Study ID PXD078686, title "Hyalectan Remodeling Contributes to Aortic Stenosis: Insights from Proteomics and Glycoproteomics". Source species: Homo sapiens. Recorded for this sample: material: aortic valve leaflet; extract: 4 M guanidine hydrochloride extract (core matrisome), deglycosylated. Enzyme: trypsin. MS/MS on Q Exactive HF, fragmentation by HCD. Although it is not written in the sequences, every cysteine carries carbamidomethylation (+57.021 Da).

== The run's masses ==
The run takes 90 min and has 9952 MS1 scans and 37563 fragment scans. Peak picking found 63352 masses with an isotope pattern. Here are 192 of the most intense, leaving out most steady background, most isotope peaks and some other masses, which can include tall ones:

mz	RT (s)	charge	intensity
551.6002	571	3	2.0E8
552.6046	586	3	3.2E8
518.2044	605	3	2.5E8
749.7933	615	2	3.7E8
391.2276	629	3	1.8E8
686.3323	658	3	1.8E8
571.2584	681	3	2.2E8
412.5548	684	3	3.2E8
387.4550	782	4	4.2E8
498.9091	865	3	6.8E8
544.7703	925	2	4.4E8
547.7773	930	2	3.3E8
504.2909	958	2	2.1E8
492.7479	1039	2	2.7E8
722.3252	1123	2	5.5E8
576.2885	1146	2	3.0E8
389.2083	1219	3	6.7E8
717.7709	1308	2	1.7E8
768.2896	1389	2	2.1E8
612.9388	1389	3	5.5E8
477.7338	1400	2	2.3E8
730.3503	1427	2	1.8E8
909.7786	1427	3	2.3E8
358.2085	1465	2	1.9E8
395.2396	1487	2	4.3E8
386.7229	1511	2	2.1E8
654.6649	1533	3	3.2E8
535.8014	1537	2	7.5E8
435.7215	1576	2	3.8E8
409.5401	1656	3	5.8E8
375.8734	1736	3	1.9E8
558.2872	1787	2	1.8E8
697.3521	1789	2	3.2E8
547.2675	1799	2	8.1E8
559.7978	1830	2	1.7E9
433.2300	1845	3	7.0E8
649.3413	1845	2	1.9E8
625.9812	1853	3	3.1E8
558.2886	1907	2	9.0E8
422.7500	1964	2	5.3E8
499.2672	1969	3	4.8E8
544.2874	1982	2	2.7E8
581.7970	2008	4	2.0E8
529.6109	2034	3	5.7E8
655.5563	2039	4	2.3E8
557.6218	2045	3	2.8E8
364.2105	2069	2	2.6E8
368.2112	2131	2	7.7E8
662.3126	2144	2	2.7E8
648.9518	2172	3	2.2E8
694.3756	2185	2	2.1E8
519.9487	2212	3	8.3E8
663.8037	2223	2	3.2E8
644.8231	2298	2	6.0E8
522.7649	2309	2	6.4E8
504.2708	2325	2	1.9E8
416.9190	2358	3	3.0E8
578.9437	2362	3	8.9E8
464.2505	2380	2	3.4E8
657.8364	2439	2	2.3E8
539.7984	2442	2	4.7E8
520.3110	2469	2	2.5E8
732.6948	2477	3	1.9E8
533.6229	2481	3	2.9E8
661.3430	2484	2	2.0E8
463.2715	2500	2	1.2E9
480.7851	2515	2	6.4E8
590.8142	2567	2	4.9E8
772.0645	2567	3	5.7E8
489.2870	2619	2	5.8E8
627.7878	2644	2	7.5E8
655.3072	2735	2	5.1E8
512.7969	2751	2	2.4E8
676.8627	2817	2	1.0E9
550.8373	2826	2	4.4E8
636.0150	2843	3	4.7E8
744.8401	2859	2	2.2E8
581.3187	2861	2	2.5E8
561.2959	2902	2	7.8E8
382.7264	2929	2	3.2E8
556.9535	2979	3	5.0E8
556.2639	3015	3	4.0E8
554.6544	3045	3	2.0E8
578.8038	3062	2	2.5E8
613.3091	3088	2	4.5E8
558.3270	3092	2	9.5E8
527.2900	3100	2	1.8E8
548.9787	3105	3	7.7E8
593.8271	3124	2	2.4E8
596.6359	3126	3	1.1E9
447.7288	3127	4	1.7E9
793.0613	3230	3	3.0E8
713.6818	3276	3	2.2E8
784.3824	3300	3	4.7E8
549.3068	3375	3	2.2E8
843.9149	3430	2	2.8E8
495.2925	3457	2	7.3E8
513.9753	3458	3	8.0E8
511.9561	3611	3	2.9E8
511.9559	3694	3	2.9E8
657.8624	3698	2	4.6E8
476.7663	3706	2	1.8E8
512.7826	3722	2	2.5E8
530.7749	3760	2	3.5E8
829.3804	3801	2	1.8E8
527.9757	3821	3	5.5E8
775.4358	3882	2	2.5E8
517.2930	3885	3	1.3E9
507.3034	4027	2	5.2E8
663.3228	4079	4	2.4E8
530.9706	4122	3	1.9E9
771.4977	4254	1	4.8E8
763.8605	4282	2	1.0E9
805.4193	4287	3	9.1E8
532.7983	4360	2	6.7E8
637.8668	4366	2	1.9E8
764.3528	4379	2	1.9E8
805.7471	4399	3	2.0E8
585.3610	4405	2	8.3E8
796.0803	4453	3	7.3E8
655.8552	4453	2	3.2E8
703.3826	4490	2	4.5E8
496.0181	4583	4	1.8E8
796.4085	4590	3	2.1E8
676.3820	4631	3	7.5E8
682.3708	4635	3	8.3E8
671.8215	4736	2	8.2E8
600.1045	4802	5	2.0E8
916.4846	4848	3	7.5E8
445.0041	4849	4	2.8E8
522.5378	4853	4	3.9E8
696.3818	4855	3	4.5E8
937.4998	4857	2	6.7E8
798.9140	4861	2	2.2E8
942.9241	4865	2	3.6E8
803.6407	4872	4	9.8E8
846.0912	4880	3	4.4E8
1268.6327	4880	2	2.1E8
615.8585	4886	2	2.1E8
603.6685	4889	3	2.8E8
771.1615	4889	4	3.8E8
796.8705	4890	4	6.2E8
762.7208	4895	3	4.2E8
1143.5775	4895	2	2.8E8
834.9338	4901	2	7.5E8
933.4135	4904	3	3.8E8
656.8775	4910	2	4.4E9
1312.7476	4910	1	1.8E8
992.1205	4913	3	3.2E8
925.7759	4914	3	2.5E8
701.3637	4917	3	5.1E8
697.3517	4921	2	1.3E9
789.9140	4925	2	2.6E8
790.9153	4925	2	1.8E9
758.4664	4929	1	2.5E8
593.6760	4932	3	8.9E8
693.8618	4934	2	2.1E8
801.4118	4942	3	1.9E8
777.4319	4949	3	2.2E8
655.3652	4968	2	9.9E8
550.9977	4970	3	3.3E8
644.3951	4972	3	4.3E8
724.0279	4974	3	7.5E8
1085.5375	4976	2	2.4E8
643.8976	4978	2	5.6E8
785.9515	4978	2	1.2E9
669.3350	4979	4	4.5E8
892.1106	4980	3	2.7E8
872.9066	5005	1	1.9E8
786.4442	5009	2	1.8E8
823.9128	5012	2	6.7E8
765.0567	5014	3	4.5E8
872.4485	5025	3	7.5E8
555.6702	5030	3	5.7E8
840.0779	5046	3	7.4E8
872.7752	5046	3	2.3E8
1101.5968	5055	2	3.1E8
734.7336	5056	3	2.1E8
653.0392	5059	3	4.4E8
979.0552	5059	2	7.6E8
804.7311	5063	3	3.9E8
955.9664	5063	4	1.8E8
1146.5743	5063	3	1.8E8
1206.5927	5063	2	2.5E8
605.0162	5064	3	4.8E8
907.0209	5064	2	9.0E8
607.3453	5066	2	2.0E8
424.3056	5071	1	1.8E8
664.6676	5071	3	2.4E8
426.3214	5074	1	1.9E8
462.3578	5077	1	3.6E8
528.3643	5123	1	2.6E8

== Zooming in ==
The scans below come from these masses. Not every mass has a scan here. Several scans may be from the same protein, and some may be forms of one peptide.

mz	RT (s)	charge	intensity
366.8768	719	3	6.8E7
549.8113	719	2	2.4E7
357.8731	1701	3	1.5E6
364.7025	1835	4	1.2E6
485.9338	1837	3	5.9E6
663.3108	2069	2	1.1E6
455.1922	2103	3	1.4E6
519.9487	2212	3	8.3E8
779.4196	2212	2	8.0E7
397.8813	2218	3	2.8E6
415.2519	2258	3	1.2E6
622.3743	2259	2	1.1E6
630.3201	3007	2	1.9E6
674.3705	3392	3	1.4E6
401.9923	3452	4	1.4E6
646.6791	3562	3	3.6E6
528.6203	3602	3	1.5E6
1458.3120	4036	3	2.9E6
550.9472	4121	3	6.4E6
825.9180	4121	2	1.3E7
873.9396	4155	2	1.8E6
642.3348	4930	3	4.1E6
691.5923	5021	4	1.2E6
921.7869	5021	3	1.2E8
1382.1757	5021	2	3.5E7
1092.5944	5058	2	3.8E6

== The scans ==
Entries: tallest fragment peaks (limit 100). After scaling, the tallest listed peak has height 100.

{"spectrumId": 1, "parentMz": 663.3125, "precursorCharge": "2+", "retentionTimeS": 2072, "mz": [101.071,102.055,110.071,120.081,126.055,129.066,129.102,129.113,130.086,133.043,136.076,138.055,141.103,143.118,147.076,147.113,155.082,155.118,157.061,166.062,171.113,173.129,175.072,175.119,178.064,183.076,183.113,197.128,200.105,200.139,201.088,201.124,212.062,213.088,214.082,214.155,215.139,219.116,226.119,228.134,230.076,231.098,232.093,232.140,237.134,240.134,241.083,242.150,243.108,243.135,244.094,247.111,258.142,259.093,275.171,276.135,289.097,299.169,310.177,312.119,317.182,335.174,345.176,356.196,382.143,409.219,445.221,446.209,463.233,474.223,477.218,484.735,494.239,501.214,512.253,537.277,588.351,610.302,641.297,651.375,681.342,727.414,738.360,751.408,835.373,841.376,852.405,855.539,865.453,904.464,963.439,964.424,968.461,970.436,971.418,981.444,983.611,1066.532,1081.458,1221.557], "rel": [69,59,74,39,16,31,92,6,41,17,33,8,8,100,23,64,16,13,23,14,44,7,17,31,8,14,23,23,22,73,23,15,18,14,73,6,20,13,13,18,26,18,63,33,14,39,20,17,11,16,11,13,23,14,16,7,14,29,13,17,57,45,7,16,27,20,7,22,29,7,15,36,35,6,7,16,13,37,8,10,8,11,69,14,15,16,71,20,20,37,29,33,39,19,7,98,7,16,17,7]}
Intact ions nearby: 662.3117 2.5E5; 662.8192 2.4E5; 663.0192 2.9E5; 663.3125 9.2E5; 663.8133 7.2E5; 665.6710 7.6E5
Candidates, best first:
#1 SSGIENGAFQGMK [0.99]
Source protein: Decorin (DCN, P07585)
Explained peaks:
- y9, 981.444
- y1-H2O, 129.102
- b3-H2O, 214.082
- y8, 852.405
- imm(Q), 101.071
- y7, 738.360
- y1, 147.113
- b3, 232.093
- imm(E), 102.055
- a4, 317.182
- y3, 335.174
- y1-NH3, 130.086
- imm(F), 120.081
- y5, 610.302
- y9-NH3, 964.424
- y4, 463.233
- y9-H2O, 963.439
- a2, 147.076
- b2-H2O, 157.061
- y4-NH3, 446.209
- b2, 175.072
- y8-NH3, 835.373
- internal NGA, 243.108
- y6, 681.342
- b4, 345.176
- b5, 474.223
- y4-H2O, 445.221
- internal GAF, 276.135
- y12-NH3, 1221.557

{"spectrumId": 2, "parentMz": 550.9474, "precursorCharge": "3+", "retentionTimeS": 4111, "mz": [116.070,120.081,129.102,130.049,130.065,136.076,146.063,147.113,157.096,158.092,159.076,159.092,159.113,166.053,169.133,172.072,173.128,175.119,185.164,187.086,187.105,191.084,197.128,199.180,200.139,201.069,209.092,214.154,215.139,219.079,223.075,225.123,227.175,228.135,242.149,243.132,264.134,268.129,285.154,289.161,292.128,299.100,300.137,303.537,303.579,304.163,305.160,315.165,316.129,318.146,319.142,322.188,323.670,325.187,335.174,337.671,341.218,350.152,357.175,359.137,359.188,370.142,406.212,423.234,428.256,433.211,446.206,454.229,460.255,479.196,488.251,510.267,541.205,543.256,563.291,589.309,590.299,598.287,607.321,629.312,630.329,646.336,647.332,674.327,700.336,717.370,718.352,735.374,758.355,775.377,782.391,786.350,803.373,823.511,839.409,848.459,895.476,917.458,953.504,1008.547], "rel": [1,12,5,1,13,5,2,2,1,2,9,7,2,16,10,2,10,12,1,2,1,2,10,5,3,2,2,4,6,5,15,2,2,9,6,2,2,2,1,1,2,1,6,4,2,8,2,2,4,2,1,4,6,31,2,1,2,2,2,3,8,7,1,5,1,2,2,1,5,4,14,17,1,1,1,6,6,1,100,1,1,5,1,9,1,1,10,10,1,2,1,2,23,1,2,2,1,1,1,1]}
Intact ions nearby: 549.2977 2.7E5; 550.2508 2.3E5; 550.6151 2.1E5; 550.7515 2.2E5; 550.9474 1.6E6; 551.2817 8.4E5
Candidates, best first:
#1 PVQYWEIQPSTFR [0.99]
Source protein: Decorin (DCN, P07585)
Explained peaks:
- y5, 607.321
- b3, 325.187
- b6, 803.373
- y4, 510.267
- b4, 488.251
- imm(F), 120.081
- y1, 175.119
- b2, 197.128
- y6-NH3, 718.352
- a2, 169.133
- y6, 735.374
- internal VQ, 228.135
- b5, 674.327
- y6-H2O^2, 359.188
- y5^2, 304.163
- imm(W), 159.092
- internal EI-CO, 215.139
- y5-NH3, 590.299
- internal IQ, 242.149
- y5-H2O, 589.309
- a4, 460.255
- imm(Y), 136.076
- a5, 646.336
- y3, 423.234
- y2, 322.188
- internal WE, 316.129
- internal IQ-CO, 214.154
- internal VQ-CO, 200.139
- internal QY, 292.128
- internal EI, 243.132
- y2-NH3, 305.160
- b6-NH3, 786.350
- internal EI-H2O, 225.123
- internal YW, 350.152
- a6, 775.377
- y7, 848.459
- internal PSTF, 433.211
- internal QY-CO, 264.134
- y1-NH3, 158.092
- y3-NH3, 406.212
- y6-H2O, 717.370

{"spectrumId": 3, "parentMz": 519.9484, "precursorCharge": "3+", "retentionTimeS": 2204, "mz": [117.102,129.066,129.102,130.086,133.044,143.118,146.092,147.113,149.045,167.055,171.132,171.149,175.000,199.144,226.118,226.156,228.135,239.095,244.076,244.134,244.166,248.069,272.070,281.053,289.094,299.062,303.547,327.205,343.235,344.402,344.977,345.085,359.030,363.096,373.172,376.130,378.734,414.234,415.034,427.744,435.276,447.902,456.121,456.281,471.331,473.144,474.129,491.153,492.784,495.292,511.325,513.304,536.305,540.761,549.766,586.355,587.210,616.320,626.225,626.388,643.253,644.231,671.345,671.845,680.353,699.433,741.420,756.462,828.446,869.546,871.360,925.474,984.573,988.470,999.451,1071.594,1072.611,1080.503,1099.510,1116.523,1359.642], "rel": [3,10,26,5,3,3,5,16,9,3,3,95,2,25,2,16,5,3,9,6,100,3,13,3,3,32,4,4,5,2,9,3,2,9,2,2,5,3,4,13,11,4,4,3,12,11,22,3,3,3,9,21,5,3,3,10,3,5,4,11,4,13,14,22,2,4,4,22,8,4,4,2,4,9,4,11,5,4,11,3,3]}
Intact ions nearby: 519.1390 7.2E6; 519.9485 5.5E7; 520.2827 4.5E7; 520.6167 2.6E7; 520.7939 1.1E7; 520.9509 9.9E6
Candidates, best first:
#1 VVQCSDLGLDKVPK [0.99]
Source protein: Decorin (DCN, P07585)
Explained peaks:
- y2, 244.166
- a2, 171.149
- y1-H2O, 129.102
- b2, 199.144
- y7, 756.462
- y12-H2O^2 M+1, 671.845
- y2-H2O, 226.156
- y1, 147.113
- y12-H2O^2, 671.345
- y4, 471.331
- y8^2, 435.276
- y10, 1071.594
- y5, 586.355
- internal CSD, 363.096
- y1-NH3, 130.086
- internal VQ, 228.135
- y7^2, 378.734
- y11^2, 616.320
- y3, 343.235
- y10^2, 536.305
- y8, 869.546
- y6, 699.433
- y9, 984.573
- b3, 327.205
- internal QCSD, 491.153
- internal CS, 248.069
- imm(C(cam)), 133.044
- y9^2, 492.784
- internal GLDK, 414.234
- internal QC, 289.094
- internal LDKV, 456.281
- internal CSD-H2O, 345.085
- y12^2, 680.353
- internal SDLG, 373.172
- internal QCS, 376.130

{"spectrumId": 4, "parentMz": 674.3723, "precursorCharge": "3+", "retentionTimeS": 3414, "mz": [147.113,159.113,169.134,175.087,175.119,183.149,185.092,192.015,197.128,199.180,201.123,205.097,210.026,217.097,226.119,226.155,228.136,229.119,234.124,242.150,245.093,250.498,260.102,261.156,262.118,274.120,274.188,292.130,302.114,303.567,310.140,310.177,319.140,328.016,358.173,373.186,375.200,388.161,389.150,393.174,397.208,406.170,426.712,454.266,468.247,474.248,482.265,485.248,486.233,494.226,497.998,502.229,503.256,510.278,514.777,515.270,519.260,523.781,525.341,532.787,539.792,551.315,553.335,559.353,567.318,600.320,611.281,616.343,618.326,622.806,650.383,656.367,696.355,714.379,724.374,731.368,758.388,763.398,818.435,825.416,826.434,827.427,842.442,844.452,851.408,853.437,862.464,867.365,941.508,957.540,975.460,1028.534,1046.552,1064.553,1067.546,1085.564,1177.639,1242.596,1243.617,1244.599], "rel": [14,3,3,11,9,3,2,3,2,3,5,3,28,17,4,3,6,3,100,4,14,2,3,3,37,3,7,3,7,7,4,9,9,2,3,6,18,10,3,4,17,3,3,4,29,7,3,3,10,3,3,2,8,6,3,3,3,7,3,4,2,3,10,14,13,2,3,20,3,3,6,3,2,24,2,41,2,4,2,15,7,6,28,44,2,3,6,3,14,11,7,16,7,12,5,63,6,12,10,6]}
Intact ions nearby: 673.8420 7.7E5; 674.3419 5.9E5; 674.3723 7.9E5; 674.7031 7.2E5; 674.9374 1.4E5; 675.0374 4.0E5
Candidates, best first:
#1 VPKDLPPDTTLLDLQNNK [0.99]
Source protein: Decorin (DCN, P07585)
Explained peaks:
- y7, 844.452
- y6, 731.368
- y5, 616.343
- y3, 375.200
- y1, 147.113
- b10, 1064.553
- y8, 957.540
- y4-NH3, 486.233
- b5, 553.335
- y4, 503.256
- b10-H2O, 1046.552
- y7-H2O, 826.434
- b10-H2O^2, 523.781
- b11, 1177.639
- b6, 650.383
- b8, 862.464
- y7-NH3, 827.427
- internal PKDL, 454.266
- b10^2, 532.787
- internal PPD, 310.140
- y2, 261.156
- a2, 169.134
- b9^2, 482.265
- y4-H2O, 485.248
- y3-NH3, 358.173
- a5, 525.341
- internal PKDLP, 551.315
- b2, 197.128
Probably co-isolated: NFGSVQFVASYK, 2+, precursor 673.84. Ions: b2 262.118, y2 310.177, b3 319.140, y3 397.208, b4 406.170, y4 468.247, y5 567.318, y6 714.379, y7 842.442, y8 941.508, y10 1085.564

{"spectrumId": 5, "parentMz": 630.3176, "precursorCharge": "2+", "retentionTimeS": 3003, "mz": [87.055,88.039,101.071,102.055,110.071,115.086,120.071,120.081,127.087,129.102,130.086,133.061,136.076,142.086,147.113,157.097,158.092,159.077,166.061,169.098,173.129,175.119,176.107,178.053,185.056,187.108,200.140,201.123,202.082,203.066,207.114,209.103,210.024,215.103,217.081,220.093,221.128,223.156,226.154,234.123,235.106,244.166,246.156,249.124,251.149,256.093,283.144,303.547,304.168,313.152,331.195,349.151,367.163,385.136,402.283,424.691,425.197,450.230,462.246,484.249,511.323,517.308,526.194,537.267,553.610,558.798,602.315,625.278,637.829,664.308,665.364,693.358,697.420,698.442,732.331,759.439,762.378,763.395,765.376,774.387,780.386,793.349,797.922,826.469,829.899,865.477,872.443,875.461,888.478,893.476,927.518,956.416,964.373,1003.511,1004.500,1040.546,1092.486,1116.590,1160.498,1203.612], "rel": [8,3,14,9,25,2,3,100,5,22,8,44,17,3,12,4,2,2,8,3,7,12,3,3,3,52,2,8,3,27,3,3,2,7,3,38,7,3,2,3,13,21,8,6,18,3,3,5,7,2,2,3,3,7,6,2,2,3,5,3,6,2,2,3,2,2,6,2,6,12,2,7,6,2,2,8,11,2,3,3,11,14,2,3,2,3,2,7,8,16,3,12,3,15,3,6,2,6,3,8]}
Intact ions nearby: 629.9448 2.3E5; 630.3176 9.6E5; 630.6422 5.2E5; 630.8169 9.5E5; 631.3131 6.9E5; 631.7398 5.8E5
Candidates, best first:
#1 KASYSGVSLFSN [0.99]
Source protein: Decorin (DCN, P07585)
Explained peaks:
- imm(F), 120.081
- y1, 133.061
- y2, 220.093
- y2-NH3, 203.066
- imm(Y), 136.076
- b9, 893.476
- b8-H2O, 762.378
- b8, 780.386
- imm(N), 87.055
- b9-H2O, 875.461
- b7, 693.358
- b10, 1040.546
- y3-H2O, 349.151
- a9, 865.477
- y2-H2O, 202.082
- b4, 450.230
- y3, 367.163
- b5, 537.267
- b2, 200.140
- a7, 665.364

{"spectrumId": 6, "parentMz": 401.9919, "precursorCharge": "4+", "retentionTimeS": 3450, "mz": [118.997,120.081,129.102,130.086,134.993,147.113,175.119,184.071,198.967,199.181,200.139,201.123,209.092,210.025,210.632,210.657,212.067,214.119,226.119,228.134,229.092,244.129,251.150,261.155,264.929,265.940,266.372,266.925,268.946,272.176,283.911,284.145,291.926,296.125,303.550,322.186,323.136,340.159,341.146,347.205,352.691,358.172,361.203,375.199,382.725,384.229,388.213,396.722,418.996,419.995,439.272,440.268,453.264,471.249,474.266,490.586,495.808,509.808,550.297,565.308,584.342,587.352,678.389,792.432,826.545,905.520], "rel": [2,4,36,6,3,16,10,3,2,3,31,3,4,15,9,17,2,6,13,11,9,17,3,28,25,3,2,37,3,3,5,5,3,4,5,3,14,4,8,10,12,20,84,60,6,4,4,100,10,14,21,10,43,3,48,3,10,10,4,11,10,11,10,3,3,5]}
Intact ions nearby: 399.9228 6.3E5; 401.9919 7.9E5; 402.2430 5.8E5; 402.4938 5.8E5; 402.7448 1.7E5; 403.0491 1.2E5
Candidates, best first:
#1 NLKN(deam)LHALILVNNK [0.80]
#2 N(deam)LKNLHALILVNNK [0.20]
Source protein: Decorin (DCN, P07585)
Explained peaks, assuming the first:
- b7^2, 396.722
- b6^2, 361.203
- y3, 375.199
- y4, 474.266
- b8^2, 453.264
- y1-H2O, 129.102
- a2, 200.139
- y2, 261.155
- y3-NH3, 358.172
- y2-NH3, 244.129
- y1, 147.113
- b6-NH3^2, 352.691
- y5, 587.352
- b2, 228.134
- b9^2, 509.808
- b5, 584.342
- internal NN, 229.092
- y1-NH3, 130.086
- internal VN, 214.119
- b8, 905.520
- b7-NH3^2, 388.213
- b7, 792.432
- internal LHA, 322.186
- internal LH, 251.150

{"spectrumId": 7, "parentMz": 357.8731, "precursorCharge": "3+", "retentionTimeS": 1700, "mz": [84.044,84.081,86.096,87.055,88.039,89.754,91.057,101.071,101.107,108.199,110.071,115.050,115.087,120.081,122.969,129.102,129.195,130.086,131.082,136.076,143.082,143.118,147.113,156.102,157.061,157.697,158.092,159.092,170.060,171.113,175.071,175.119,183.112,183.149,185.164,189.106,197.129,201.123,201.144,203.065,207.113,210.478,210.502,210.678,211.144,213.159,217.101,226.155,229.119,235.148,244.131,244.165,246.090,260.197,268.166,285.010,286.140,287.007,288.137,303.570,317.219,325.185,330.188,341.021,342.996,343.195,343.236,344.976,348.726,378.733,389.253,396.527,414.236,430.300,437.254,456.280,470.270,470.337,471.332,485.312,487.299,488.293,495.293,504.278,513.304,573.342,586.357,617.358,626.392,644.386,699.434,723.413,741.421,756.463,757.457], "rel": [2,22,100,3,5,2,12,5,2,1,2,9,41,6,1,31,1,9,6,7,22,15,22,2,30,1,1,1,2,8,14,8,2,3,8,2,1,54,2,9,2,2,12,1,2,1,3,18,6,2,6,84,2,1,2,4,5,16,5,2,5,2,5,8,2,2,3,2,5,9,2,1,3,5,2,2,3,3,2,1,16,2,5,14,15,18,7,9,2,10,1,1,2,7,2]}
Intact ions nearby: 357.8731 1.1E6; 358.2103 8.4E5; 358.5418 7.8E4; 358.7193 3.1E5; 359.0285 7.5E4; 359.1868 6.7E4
Relative to scan 3, this peptide measures about 486.23 Da lighter. Shared peaks include that scan's y1, y2, y3, y4, y5, y6, y7 and y7^2.
Candidates, best first:
#1 SDLGLDKVPK [0.99]
Source protein: Decorin (DCN, P07585)
Explained peaks:
- imm(L/I), 86.096
- y2, 244.165
- y1-H2O, 129.102
- y1, 147.113
- imm(K-NH3), 84.081
- y2-H2O, 226.155
- a2, 175.071
- b2, 203.065
- y1-NH3, 130.086
- y7^2, 378.733
- y5, 586.357
- y7, 756.463
- internal DLG, 286.140
- imm(D), 88.039
- internal GLDK, 414.236
- y3, 343.236
- internal DKV, 343.195
- internal LDKV, 456.280
- y4, 471.332
- imm(K), 101.107
- y6, 699.434

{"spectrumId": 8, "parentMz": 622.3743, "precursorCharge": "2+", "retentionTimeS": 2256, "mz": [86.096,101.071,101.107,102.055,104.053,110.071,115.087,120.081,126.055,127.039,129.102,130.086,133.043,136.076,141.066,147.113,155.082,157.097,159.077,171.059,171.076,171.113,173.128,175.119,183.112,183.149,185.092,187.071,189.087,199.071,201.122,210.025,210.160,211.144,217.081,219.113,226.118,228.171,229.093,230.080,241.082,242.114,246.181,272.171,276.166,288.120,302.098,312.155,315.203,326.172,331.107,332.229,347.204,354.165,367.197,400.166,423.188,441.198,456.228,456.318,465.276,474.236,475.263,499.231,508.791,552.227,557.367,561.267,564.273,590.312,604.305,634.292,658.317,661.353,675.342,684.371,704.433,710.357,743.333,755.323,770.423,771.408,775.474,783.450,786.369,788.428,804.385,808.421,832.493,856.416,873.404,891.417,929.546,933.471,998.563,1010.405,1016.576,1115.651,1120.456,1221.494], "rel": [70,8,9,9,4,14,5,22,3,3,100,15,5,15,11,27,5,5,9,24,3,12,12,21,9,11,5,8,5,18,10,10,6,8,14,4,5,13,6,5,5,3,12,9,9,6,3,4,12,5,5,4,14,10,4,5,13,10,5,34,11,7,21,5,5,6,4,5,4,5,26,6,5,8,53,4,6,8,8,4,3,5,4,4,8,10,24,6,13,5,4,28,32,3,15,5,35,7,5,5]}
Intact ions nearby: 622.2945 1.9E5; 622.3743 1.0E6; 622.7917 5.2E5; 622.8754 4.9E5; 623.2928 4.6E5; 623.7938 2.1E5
Candidates, best first:
#1 KVSPGAFTPLVK [0.99]
Source protein: Decorin (DCN, P07585)
Explained peaks:
- y1-H2O, 129.102
- imm(L/I), 86.096
- y10, 1016.576
- y4, 456.318
- y9, 929.546
- y1, 147.113
- imm(F), 120.081
- y1-NH3, 130.086
- b10, 998.563
- y8, 832.493
- b2, 228.171
- b3, 315.203
- y2, 246.181
- y9^2, 465.276
- b8, 788.428
- a1, 101.107
- b2-NH3, 211.144
- y11, 1115.651
- internal PGAFT, 474.236
- b2-H2O, 210.160
- y6, 704.433
- b8-NH3, 771.408
- y10^2, 508.791
- internal PGA, 226.118
- y7, 775.474
- y5, 557.367
- internal SPG, 242.114
- b8-H2O, 770.423

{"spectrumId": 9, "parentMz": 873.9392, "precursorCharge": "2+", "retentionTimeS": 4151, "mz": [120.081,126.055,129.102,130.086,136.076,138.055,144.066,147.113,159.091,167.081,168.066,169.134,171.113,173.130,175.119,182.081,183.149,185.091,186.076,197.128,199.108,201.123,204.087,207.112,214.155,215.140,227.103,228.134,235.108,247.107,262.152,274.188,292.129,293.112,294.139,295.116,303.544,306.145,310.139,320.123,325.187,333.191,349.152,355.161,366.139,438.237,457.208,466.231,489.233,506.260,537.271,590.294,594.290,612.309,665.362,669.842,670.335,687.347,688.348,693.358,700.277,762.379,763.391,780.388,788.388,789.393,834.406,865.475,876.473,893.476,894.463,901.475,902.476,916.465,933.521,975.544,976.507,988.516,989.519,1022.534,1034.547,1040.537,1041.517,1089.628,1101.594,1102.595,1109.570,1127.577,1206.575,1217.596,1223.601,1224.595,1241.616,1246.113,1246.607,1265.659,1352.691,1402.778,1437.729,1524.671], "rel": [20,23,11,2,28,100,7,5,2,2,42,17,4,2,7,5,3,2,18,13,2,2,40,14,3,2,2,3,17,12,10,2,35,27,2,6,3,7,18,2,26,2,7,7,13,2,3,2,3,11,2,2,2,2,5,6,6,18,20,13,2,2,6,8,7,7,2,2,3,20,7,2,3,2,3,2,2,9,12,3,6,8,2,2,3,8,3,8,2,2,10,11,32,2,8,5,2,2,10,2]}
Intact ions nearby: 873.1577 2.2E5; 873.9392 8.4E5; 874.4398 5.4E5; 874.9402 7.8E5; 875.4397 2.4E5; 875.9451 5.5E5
Compared with scan 5, this peptide measures about 487.24 Da heavier. Shared peaks include that scan's b5, b7, b8, b9 and b10.
Candidates, best first:
#1 KASYSGVSLFSNPVQY [0.99]
Source protein: Decorin (DCN, P07585)
Explained peaks:
- y2-H2O, 292.129
- b12, 1241.616
- imm(Y), 136.076
- y2-NH3, 293.112
- internal PVQ, 325.187
- b9, 893.476
- imm(F), 120.081
- y2, 310.139
- b7, 693.358
- y4, 506.260
- b12-NH3, 1224.595
- b12-H2O, 1223.601
- b14, 1437.729
- b8, 780.388
- b10, 1040.537
- b11, 1127.577
- internal FSN, 349.152
- b13^2, 669.842
- y1, 182.081
- a7, 665.362
- y4-NH3, 489.233
- b10-H2O, 1022.534
- b11-H2O, 1109.570
- a9, 865.475
- b12-H2O^2, 612.309
- b5, 537.271
- b9-H2O^2, 438.237
- b8-H2O, 762.379
- b6, 594.290

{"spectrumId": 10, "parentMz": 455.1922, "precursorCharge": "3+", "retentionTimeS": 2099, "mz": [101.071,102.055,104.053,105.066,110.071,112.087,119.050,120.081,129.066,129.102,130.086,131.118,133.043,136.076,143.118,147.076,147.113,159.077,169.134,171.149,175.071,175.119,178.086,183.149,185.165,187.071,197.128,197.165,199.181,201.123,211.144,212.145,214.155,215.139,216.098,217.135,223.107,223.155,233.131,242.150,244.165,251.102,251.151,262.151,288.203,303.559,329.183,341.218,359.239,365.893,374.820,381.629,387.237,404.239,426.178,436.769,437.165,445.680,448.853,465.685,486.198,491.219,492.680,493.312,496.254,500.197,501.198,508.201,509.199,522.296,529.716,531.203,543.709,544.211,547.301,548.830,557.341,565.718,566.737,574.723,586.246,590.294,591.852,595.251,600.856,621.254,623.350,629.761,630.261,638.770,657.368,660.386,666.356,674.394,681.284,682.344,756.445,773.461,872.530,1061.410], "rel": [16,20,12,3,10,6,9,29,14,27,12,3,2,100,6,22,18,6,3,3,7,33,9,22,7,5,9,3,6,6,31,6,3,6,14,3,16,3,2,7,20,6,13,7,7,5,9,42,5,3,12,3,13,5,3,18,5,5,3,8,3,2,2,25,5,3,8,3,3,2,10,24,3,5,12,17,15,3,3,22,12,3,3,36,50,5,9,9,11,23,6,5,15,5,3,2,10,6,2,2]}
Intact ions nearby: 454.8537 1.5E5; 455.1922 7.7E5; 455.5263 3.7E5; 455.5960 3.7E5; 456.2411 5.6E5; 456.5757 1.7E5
Candidates, best first: unknown

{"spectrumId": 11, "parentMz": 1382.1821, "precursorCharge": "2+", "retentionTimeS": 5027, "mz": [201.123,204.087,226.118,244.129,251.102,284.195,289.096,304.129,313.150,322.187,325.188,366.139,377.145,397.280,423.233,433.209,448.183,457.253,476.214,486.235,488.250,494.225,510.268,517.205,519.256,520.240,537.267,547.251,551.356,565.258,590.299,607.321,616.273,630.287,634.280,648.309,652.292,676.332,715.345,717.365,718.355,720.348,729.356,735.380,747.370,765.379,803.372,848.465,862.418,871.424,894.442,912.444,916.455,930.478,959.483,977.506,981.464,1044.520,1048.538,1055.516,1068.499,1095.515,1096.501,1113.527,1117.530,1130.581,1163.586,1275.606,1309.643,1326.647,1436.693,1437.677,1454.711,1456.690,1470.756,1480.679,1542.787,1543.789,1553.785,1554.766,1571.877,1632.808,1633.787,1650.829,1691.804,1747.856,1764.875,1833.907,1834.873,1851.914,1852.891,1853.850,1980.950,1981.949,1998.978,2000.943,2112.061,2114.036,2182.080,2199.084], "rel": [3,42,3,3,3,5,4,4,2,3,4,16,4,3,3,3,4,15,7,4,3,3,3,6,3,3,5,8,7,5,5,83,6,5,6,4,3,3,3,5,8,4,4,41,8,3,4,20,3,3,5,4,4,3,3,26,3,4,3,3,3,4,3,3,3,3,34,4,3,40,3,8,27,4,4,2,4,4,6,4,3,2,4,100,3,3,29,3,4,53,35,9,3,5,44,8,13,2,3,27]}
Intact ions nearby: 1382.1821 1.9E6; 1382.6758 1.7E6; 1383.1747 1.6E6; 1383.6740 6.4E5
Compared with scan 2, this peptide measures about 1112.53 Da heavier. Shared peaks include that scan's y2, y3, y4, y5, y6 and y7. Shifted by that mass: scan 2's b2 to 1309.643 (b13 here).
Candidates, best first:
#1 ASYSGVSLFSNPVQYWEIQPSTFR [0.90]
Source protein: Decorin (DCN, P07585)
Explained peaks:
- y13, 1650.829
- y5, 607.321
- y15, 1851.914
- y16, 1998.978
- y6, 735.380
- y10, 1326.647
- y9, 1163.586
- y14, 1764.875
- y11, 1454.711
- y18, 2199.084
- y8, 977.506
- y7, 848.465
- y17, 2112.061
- b6-H2O, 547.251
- y6-NH3, 718.355
- b8-H2O, 747.370
- b7-H2O, 634.280
- y12, 1553.785
- a6, 537.267
- y5-NH3, 590.299
- b6, 565.258
- y6-H2O, 717.365
- y16-NH3, 1981.949
- b9-H2O, 894.442
- y13-NH3, 1633.787
- y15-NH3, 1834.873
- b11-H2O, 1095.515
- internal PVQYWE, 803.372
- internal PVQ, 325.188
- b5-H2O, 448.183
- b9, 912.444
- b3-H2O, 304.129
- b7, 652.292
- internal PVQY, 488.250
- b8, 765.379
- y2, 322.187
- y11-H2O, 1436.693
- y14-NH3, 1747.856
- internal QP, 226.118
- b11, 1113.527
- internal SY, 251.102
- internal SGV, 244.129
- y18-NH3, 2182.080
- y4, 510.268
- b13, 1309.643
- y3, 423.233
- b10-H2O, 981.464
- internal SL, 201.123
- internal PSTF, 433.209
- y16-H2O, 1980.950
- y15-H2O, 1833.907
- b11-NH3, 1096.501
- internal QPS, 313.150
- y13-H2O, 1632.808

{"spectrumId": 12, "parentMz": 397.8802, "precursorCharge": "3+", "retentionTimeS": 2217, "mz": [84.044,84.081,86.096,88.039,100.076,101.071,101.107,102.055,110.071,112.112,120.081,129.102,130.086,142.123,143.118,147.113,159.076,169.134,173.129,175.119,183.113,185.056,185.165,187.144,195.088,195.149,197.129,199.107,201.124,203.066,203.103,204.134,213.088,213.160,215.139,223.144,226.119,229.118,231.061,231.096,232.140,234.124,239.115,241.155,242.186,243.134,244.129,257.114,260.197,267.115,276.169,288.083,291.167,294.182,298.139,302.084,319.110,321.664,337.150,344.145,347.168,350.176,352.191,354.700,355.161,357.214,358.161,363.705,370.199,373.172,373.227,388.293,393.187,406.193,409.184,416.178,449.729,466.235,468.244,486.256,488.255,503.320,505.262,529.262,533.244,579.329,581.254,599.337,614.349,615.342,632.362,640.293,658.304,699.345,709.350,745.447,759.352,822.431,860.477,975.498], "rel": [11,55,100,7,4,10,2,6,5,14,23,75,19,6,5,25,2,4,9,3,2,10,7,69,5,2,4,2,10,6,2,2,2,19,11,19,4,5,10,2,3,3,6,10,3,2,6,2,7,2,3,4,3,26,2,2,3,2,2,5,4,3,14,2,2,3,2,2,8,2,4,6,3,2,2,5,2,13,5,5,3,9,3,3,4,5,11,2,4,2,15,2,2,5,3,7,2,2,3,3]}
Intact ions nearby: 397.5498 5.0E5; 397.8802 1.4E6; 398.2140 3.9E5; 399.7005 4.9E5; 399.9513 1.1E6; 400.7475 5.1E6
Candidates, best first:
#1 (+26)-ITEIKDGDFK [0.85]
Source protein: Decorin (DCN, P07585)
Explained peaks:
- imm(L/I), 86.096
- y1-H2O, 129.102
- imm(K-NH3), 84.081
- y2, 294.182
- y1, 147.113
- imm(F), 120.081
- b2-H2O, 223.144
- a2, 213.160
- y1-NH3, 130.086
- a1, 112.112
- b3-H2O, 352.191
- y4, 466.235
- y5, 581.254
- imm(E-H2O), 84.044
- b2, 241.155
- b3, 370.199
- imm(D), 88.039
- imm(E), 102.055
- internal KDGD, 416.178
- internal EIKD, 486.256
- internal DGD, 288.083
- y6, 709.350
- y2-H2O, 276.169
- internal IKD, 357.214
- imm(K), 101.107
- b8^2, 449.729
- b6-H2O^2, 354.700
- b6^2, 363.705
- y7, 822.431

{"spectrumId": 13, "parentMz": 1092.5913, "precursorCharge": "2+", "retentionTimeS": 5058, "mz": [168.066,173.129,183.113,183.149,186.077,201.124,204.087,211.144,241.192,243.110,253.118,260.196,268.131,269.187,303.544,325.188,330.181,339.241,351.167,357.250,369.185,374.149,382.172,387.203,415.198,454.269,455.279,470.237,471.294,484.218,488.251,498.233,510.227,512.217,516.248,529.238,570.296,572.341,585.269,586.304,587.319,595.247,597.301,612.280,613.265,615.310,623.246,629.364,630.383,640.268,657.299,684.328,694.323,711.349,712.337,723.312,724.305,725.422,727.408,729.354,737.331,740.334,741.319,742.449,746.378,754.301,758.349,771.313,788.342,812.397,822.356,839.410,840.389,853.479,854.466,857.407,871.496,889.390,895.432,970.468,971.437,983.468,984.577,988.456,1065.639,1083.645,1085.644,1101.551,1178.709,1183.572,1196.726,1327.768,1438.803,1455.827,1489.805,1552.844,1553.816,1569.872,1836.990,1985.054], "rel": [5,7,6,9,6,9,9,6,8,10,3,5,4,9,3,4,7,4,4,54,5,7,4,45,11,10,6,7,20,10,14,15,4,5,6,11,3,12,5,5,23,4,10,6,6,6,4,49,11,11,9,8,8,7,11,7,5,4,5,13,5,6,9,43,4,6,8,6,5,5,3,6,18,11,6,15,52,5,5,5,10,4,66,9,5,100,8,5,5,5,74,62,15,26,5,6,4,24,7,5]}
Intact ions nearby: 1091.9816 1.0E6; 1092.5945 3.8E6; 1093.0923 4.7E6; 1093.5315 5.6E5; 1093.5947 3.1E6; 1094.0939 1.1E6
Candidates, best first:
#1 VTFN(-nh3)GLNQMIVIELGTNPLK [0.75]
Source protein: Decorin (DCN, P07585), if the peptide is right
Explained peaks:
- y10, 1083.645
- y11, 1196.726
- y9, 984.577
- y12, 1327.768
- y3, 357.250
- y8, 871.496
- y6, 629.364
- y7, 742.449
- y13, 1455.827
- y14, 1569.872
- a6, 587.319
- y4, 471.294
- b8-NH3, 840.389
- y13-NH3, 1438.803
- b8, 857.407
- b7, 729.354
- y5, 572.341
- b7-NH3, 712.337
- internal FN(-nh3)GL, 415.198
- y8-H2O, 853.479
- b5-H2O, 484.218
- b9-NH3, 971.437
- y4-NH3, 454.269
- internal NQ, 243.110
- b6-H2O, 597.301
- b9, 988.456
- b2, 201.124
- internal PL-CO, 183.149
- a2, 173.129
- b7-H2O, 711.349
- y17, 1836.990
- internal NQM, 374.149
- b3-H2O, 330.181
- b8-H2O, 839.410
- internal PL, 211.144
- b2-H2O, 183.113
- y8-NH3, 854.466
- y14-NH3, 1552.844
- b6, 615.310
- b11-NH3, 1183.572
- b10, 1101.551
- y2, 260.196
- y10-H2O, 1065.639
- y11-H2O, 1178.709
- y7-NH3, 725.422
- internal N(-nh3)GLN, 382.172
- y3-H2O, 339.241
- internal NPL, 325.188
- internal N(-nh3)GL, 268.131

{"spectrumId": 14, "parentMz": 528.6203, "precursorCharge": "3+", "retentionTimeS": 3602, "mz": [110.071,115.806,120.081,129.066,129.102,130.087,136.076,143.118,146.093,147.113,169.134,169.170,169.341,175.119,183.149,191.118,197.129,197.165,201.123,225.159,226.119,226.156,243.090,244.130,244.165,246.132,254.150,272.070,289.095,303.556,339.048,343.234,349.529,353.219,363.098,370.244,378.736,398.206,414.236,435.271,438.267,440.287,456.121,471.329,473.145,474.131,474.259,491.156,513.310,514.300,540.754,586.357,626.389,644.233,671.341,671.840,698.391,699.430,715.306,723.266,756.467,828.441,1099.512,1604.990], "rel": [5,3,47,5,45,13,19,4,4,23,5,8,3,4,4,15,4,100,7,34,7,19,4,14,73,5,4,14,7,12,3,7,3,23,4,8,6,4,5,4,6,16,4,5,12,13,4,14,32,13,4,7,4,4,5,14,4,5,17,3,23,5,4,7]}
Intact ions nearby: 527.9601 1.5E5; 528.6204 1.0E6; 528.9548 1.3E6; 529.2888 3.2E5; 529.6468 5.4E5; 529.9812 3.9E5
Relative to scan 3, this peptide measures about 26.02 Da heavier. Shared peaks include scan 3's y2, y3, y4, y5, y6, y7, y7^2 and y8^2. Moved by the same mass: scan 3's b2 to 225.159, b3 to 353.219.
Candidates, best first:
#1 (+26)-VVQCSDLGLDKVPK [0.90]
Source protein: Decorin (DCN, P07585)
Explained peaks:
- a2, 197.165
- y2, 244.165
- y1-H2O, 129.102
- b2, 225.159
- y7, 756.467
- b3, 353.219
- y1, 147.113
- y2-H2O, 226.156
- b6, 715.306
- internal QCSD, 491.156
- y12-NH3^2, 671.840
- internal DK, 244.130
- y1-NH3, 130.087
- y3, 343.234
- y5, 586.357
- internal QC, 289.095
- y7^2, 378.736
- y4, 471.329
- y6, 699.430
- internal VP-CO, 169.134
- internal GLDK, 414.236
- y12-H2O^2, 671.341
- y8^2, 435.271
- internal CSD, 363.098
- internal VP, 197.129

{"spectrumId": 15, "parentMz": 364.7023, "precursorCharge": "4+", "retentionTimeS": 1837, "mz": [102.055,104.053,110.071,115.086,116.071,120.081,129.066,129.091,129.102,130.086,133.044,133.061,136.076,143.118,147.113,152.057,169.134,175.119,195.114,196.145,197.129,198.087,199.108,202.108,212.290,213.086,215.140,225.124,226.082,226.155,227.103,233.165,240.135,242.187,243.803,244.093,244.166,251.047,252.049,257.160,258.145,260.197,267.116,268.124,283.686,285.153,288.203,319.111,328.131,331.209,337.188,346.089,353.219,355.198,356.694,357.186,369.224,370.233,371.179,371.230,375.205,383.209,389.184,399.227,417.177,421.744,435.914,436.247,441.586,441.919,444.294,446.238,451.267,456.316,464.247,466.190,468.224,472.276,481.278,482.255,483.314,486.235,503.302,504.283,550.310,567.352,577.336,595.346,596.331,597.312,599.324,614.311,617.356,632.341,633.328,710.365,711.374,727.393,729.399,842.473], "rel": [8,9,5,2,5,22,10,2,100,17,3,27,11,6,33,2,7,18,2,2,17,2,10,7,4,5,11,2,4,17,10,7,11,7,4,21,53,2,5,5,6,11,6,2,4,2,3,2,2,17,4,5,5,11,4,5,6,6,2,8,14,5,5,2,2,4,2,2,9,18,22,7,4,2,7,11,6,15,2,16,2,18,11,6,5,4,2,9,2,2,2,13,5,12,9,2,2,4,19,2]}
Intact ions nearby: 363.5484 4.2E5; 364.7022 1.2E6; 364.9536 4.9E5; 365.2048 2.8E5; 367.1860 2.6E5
Candidates, best first:
#1 N(deam)QLKELPEKMPK [0.85]
#2 NQ(deam)LKELPEKMPK [0.10]
Source protein: Decorin (DCN, P07585)
Explained peaks, assuming the first:
- y1-H2O, 129.102
- y2, 244.166
- y1, 147.113
- b2, 244.093
- y6, 729.399
- internal PEKM, 486.235
- y1-NH3, 130.086
- y2-H2O, 226.155
- y3, 375.205
- b5, 614.311
- y5, 632.341
- b6-H2O^2, 355.198
- y4, 503.302
- imm(M), 104.053
- imm(E), 102.055
- internal LKE, 371.230
- internal EKM, 389.184
- internal LKE-H2O, 353.219
- y9^2, 550.310
- y6-NH3^2, 356.694
- y6^3, 243.803
- y7^2, 421.744
- b6, 727.393
- b2-H2O, 226.082
- y6-H2O, 711.374
- y7, 842.473
- b6-NH3, 710.365

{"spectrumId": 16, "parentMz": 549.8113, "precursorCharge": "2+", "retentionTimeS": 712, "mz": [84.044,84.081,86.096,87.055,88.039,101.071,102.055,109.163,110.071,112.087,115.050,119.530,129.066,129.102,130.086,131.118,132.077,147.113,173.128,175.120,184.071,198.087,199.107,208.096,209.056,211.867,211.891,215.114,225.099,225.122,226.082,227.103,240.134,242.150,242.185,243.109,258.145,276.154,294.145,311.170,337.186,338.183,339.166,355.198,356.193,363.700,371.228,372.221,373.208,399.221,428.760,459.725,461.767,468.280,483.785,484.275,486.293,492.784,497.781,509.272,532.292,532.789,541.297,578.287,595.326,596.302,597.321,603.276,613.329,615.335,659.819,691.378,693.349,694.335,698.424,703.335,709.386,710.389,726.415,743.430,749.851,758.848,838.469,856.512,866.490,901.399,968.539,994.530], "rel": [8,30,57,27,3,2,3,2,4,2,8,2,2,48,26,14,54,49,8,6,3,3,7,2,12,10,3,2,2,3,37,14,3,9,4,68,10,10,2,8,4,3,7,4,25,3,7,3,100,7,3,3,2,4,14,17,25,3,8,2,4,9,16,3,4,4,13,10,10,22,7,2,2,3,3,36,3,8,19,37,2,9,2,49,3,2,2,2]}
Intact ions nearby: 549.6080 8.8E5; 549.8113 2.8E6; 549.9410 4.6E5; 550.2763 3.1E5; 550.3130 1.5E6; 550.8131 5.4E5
Candidates, best first:
#1 NQLKELPEK [0.99]
Source protein: Decorin (DCN, P07585)
Explained peaks:
- y3, 373.208
- b2, 243.109
- imm(L/I), 86.096
- y1, 147.113
- y7, 856.512
- y1-H2O, 129.102
- b2-NH3, 226.082
- y6, 743.430
- imm(K-NH3), 84.081
- a1, 87.055
- y1-NH3, 130.086
- y4, 486.293
- b3, 356.193
- y5, 615.335
- b6, 726.415
- y8-NH3^2, 484.275
- prec-NH3^2, 541.297
- internal PE, 227.103
- y8-H2O^2, 483.785
- y5-H2O, 597.321
- b5, 613.329
- y2, 276.154
- y2-H2O, 258.145
- internal QL, 242.150
- imm(E-H2O), 84.044
- internal PE-CO, 199.107
- b3-NH3, 339.166
- internal LKE, 371.228
- y3-H2O, 355.198
- y4-H2O, 468.280
- b5-NH3, 596.302
- internal LK, 242.185
- b3-H2O, 338.183
- imm(E), 102.055
- b6-NH3, 709.386
- y6^2, 372.221
- a6, 698.424
- y7^2, 428.760
- b2-H2O, 225.099
- imm(Q), 101.071
- a2, 215.114

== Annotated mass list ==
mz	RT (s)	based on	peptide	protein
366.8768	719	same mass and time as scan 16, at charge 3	NQLKELPEK	DCN
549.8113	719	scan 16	NQLKELPEK	DCN
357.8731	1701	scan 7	SDLGLDKVPK	DCN
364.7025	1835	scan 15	N(deam)QLKELPEKMPK (site uncertain)	DCN
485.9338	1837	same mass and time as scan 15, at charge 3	N(deam)QLKELPEKMPK (site uncertain)	DCN
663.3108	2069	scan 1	SSGIENGAFQGMK	DCN
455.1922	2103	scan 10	not assigned	-
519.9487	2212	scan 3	VVQCSDLGLDKVPK	DCN
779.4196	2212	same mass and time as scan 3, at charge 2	VVQCSDLGLDKVPK	DCN
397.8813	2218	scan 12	(+26)-ITEIKDGDFK	DCN
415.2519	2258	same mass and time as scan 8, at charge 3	KVSPGAFTPLVK	DCN
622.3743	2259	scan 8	KVSPGAFTPLVK	DCN
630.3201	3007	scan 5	KASYSGVSLFSN	DCN
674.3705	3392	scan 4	VPKDLPPDTTLLDLQNNK	DCN
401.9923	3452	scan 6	NLKN(deam)LHALILVNNK (site uncertain)	DCN
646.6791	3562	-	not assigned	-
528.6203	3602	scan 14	(+26)-VVQCSDLGLDKVPK	DCN
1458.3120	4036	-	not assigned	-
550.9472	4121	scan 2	PVQYWEIQPSTFR	DCN
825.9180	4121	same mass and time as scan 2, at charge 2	PVQYWEIQPSTFR	DCN
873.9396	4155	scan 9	KASYSGVSLFSNPVQY	DCN
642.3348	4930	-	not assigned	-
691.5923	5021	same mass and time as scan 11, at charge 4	ASYSGVSLFSNPVQYWEIQPSTFR	DCN
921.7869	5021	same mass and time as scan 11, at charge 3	ASYSGVSLFSNPVQYWEIQPSTFR	DCN
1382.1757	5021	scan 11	ASYSGVSLFSNPVQYWEIQPSTFR	DCN
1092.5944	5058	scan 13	VTFN(-nh3)GLNQMIVIELGTNPLK (uncertain)	DCN, if the peptide is right

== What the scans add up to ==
- Scans 1, 2, 3, 4, 5, 6, 7, 8, 9, 11, 12, 14, 15 and 16: 13 peptides of Decorin (DCN, P07585). These scans cover residues 64-116, 119-130, 139-150, 188-200 and 321-345 of its 359 residues. Scan 13 may belong here too.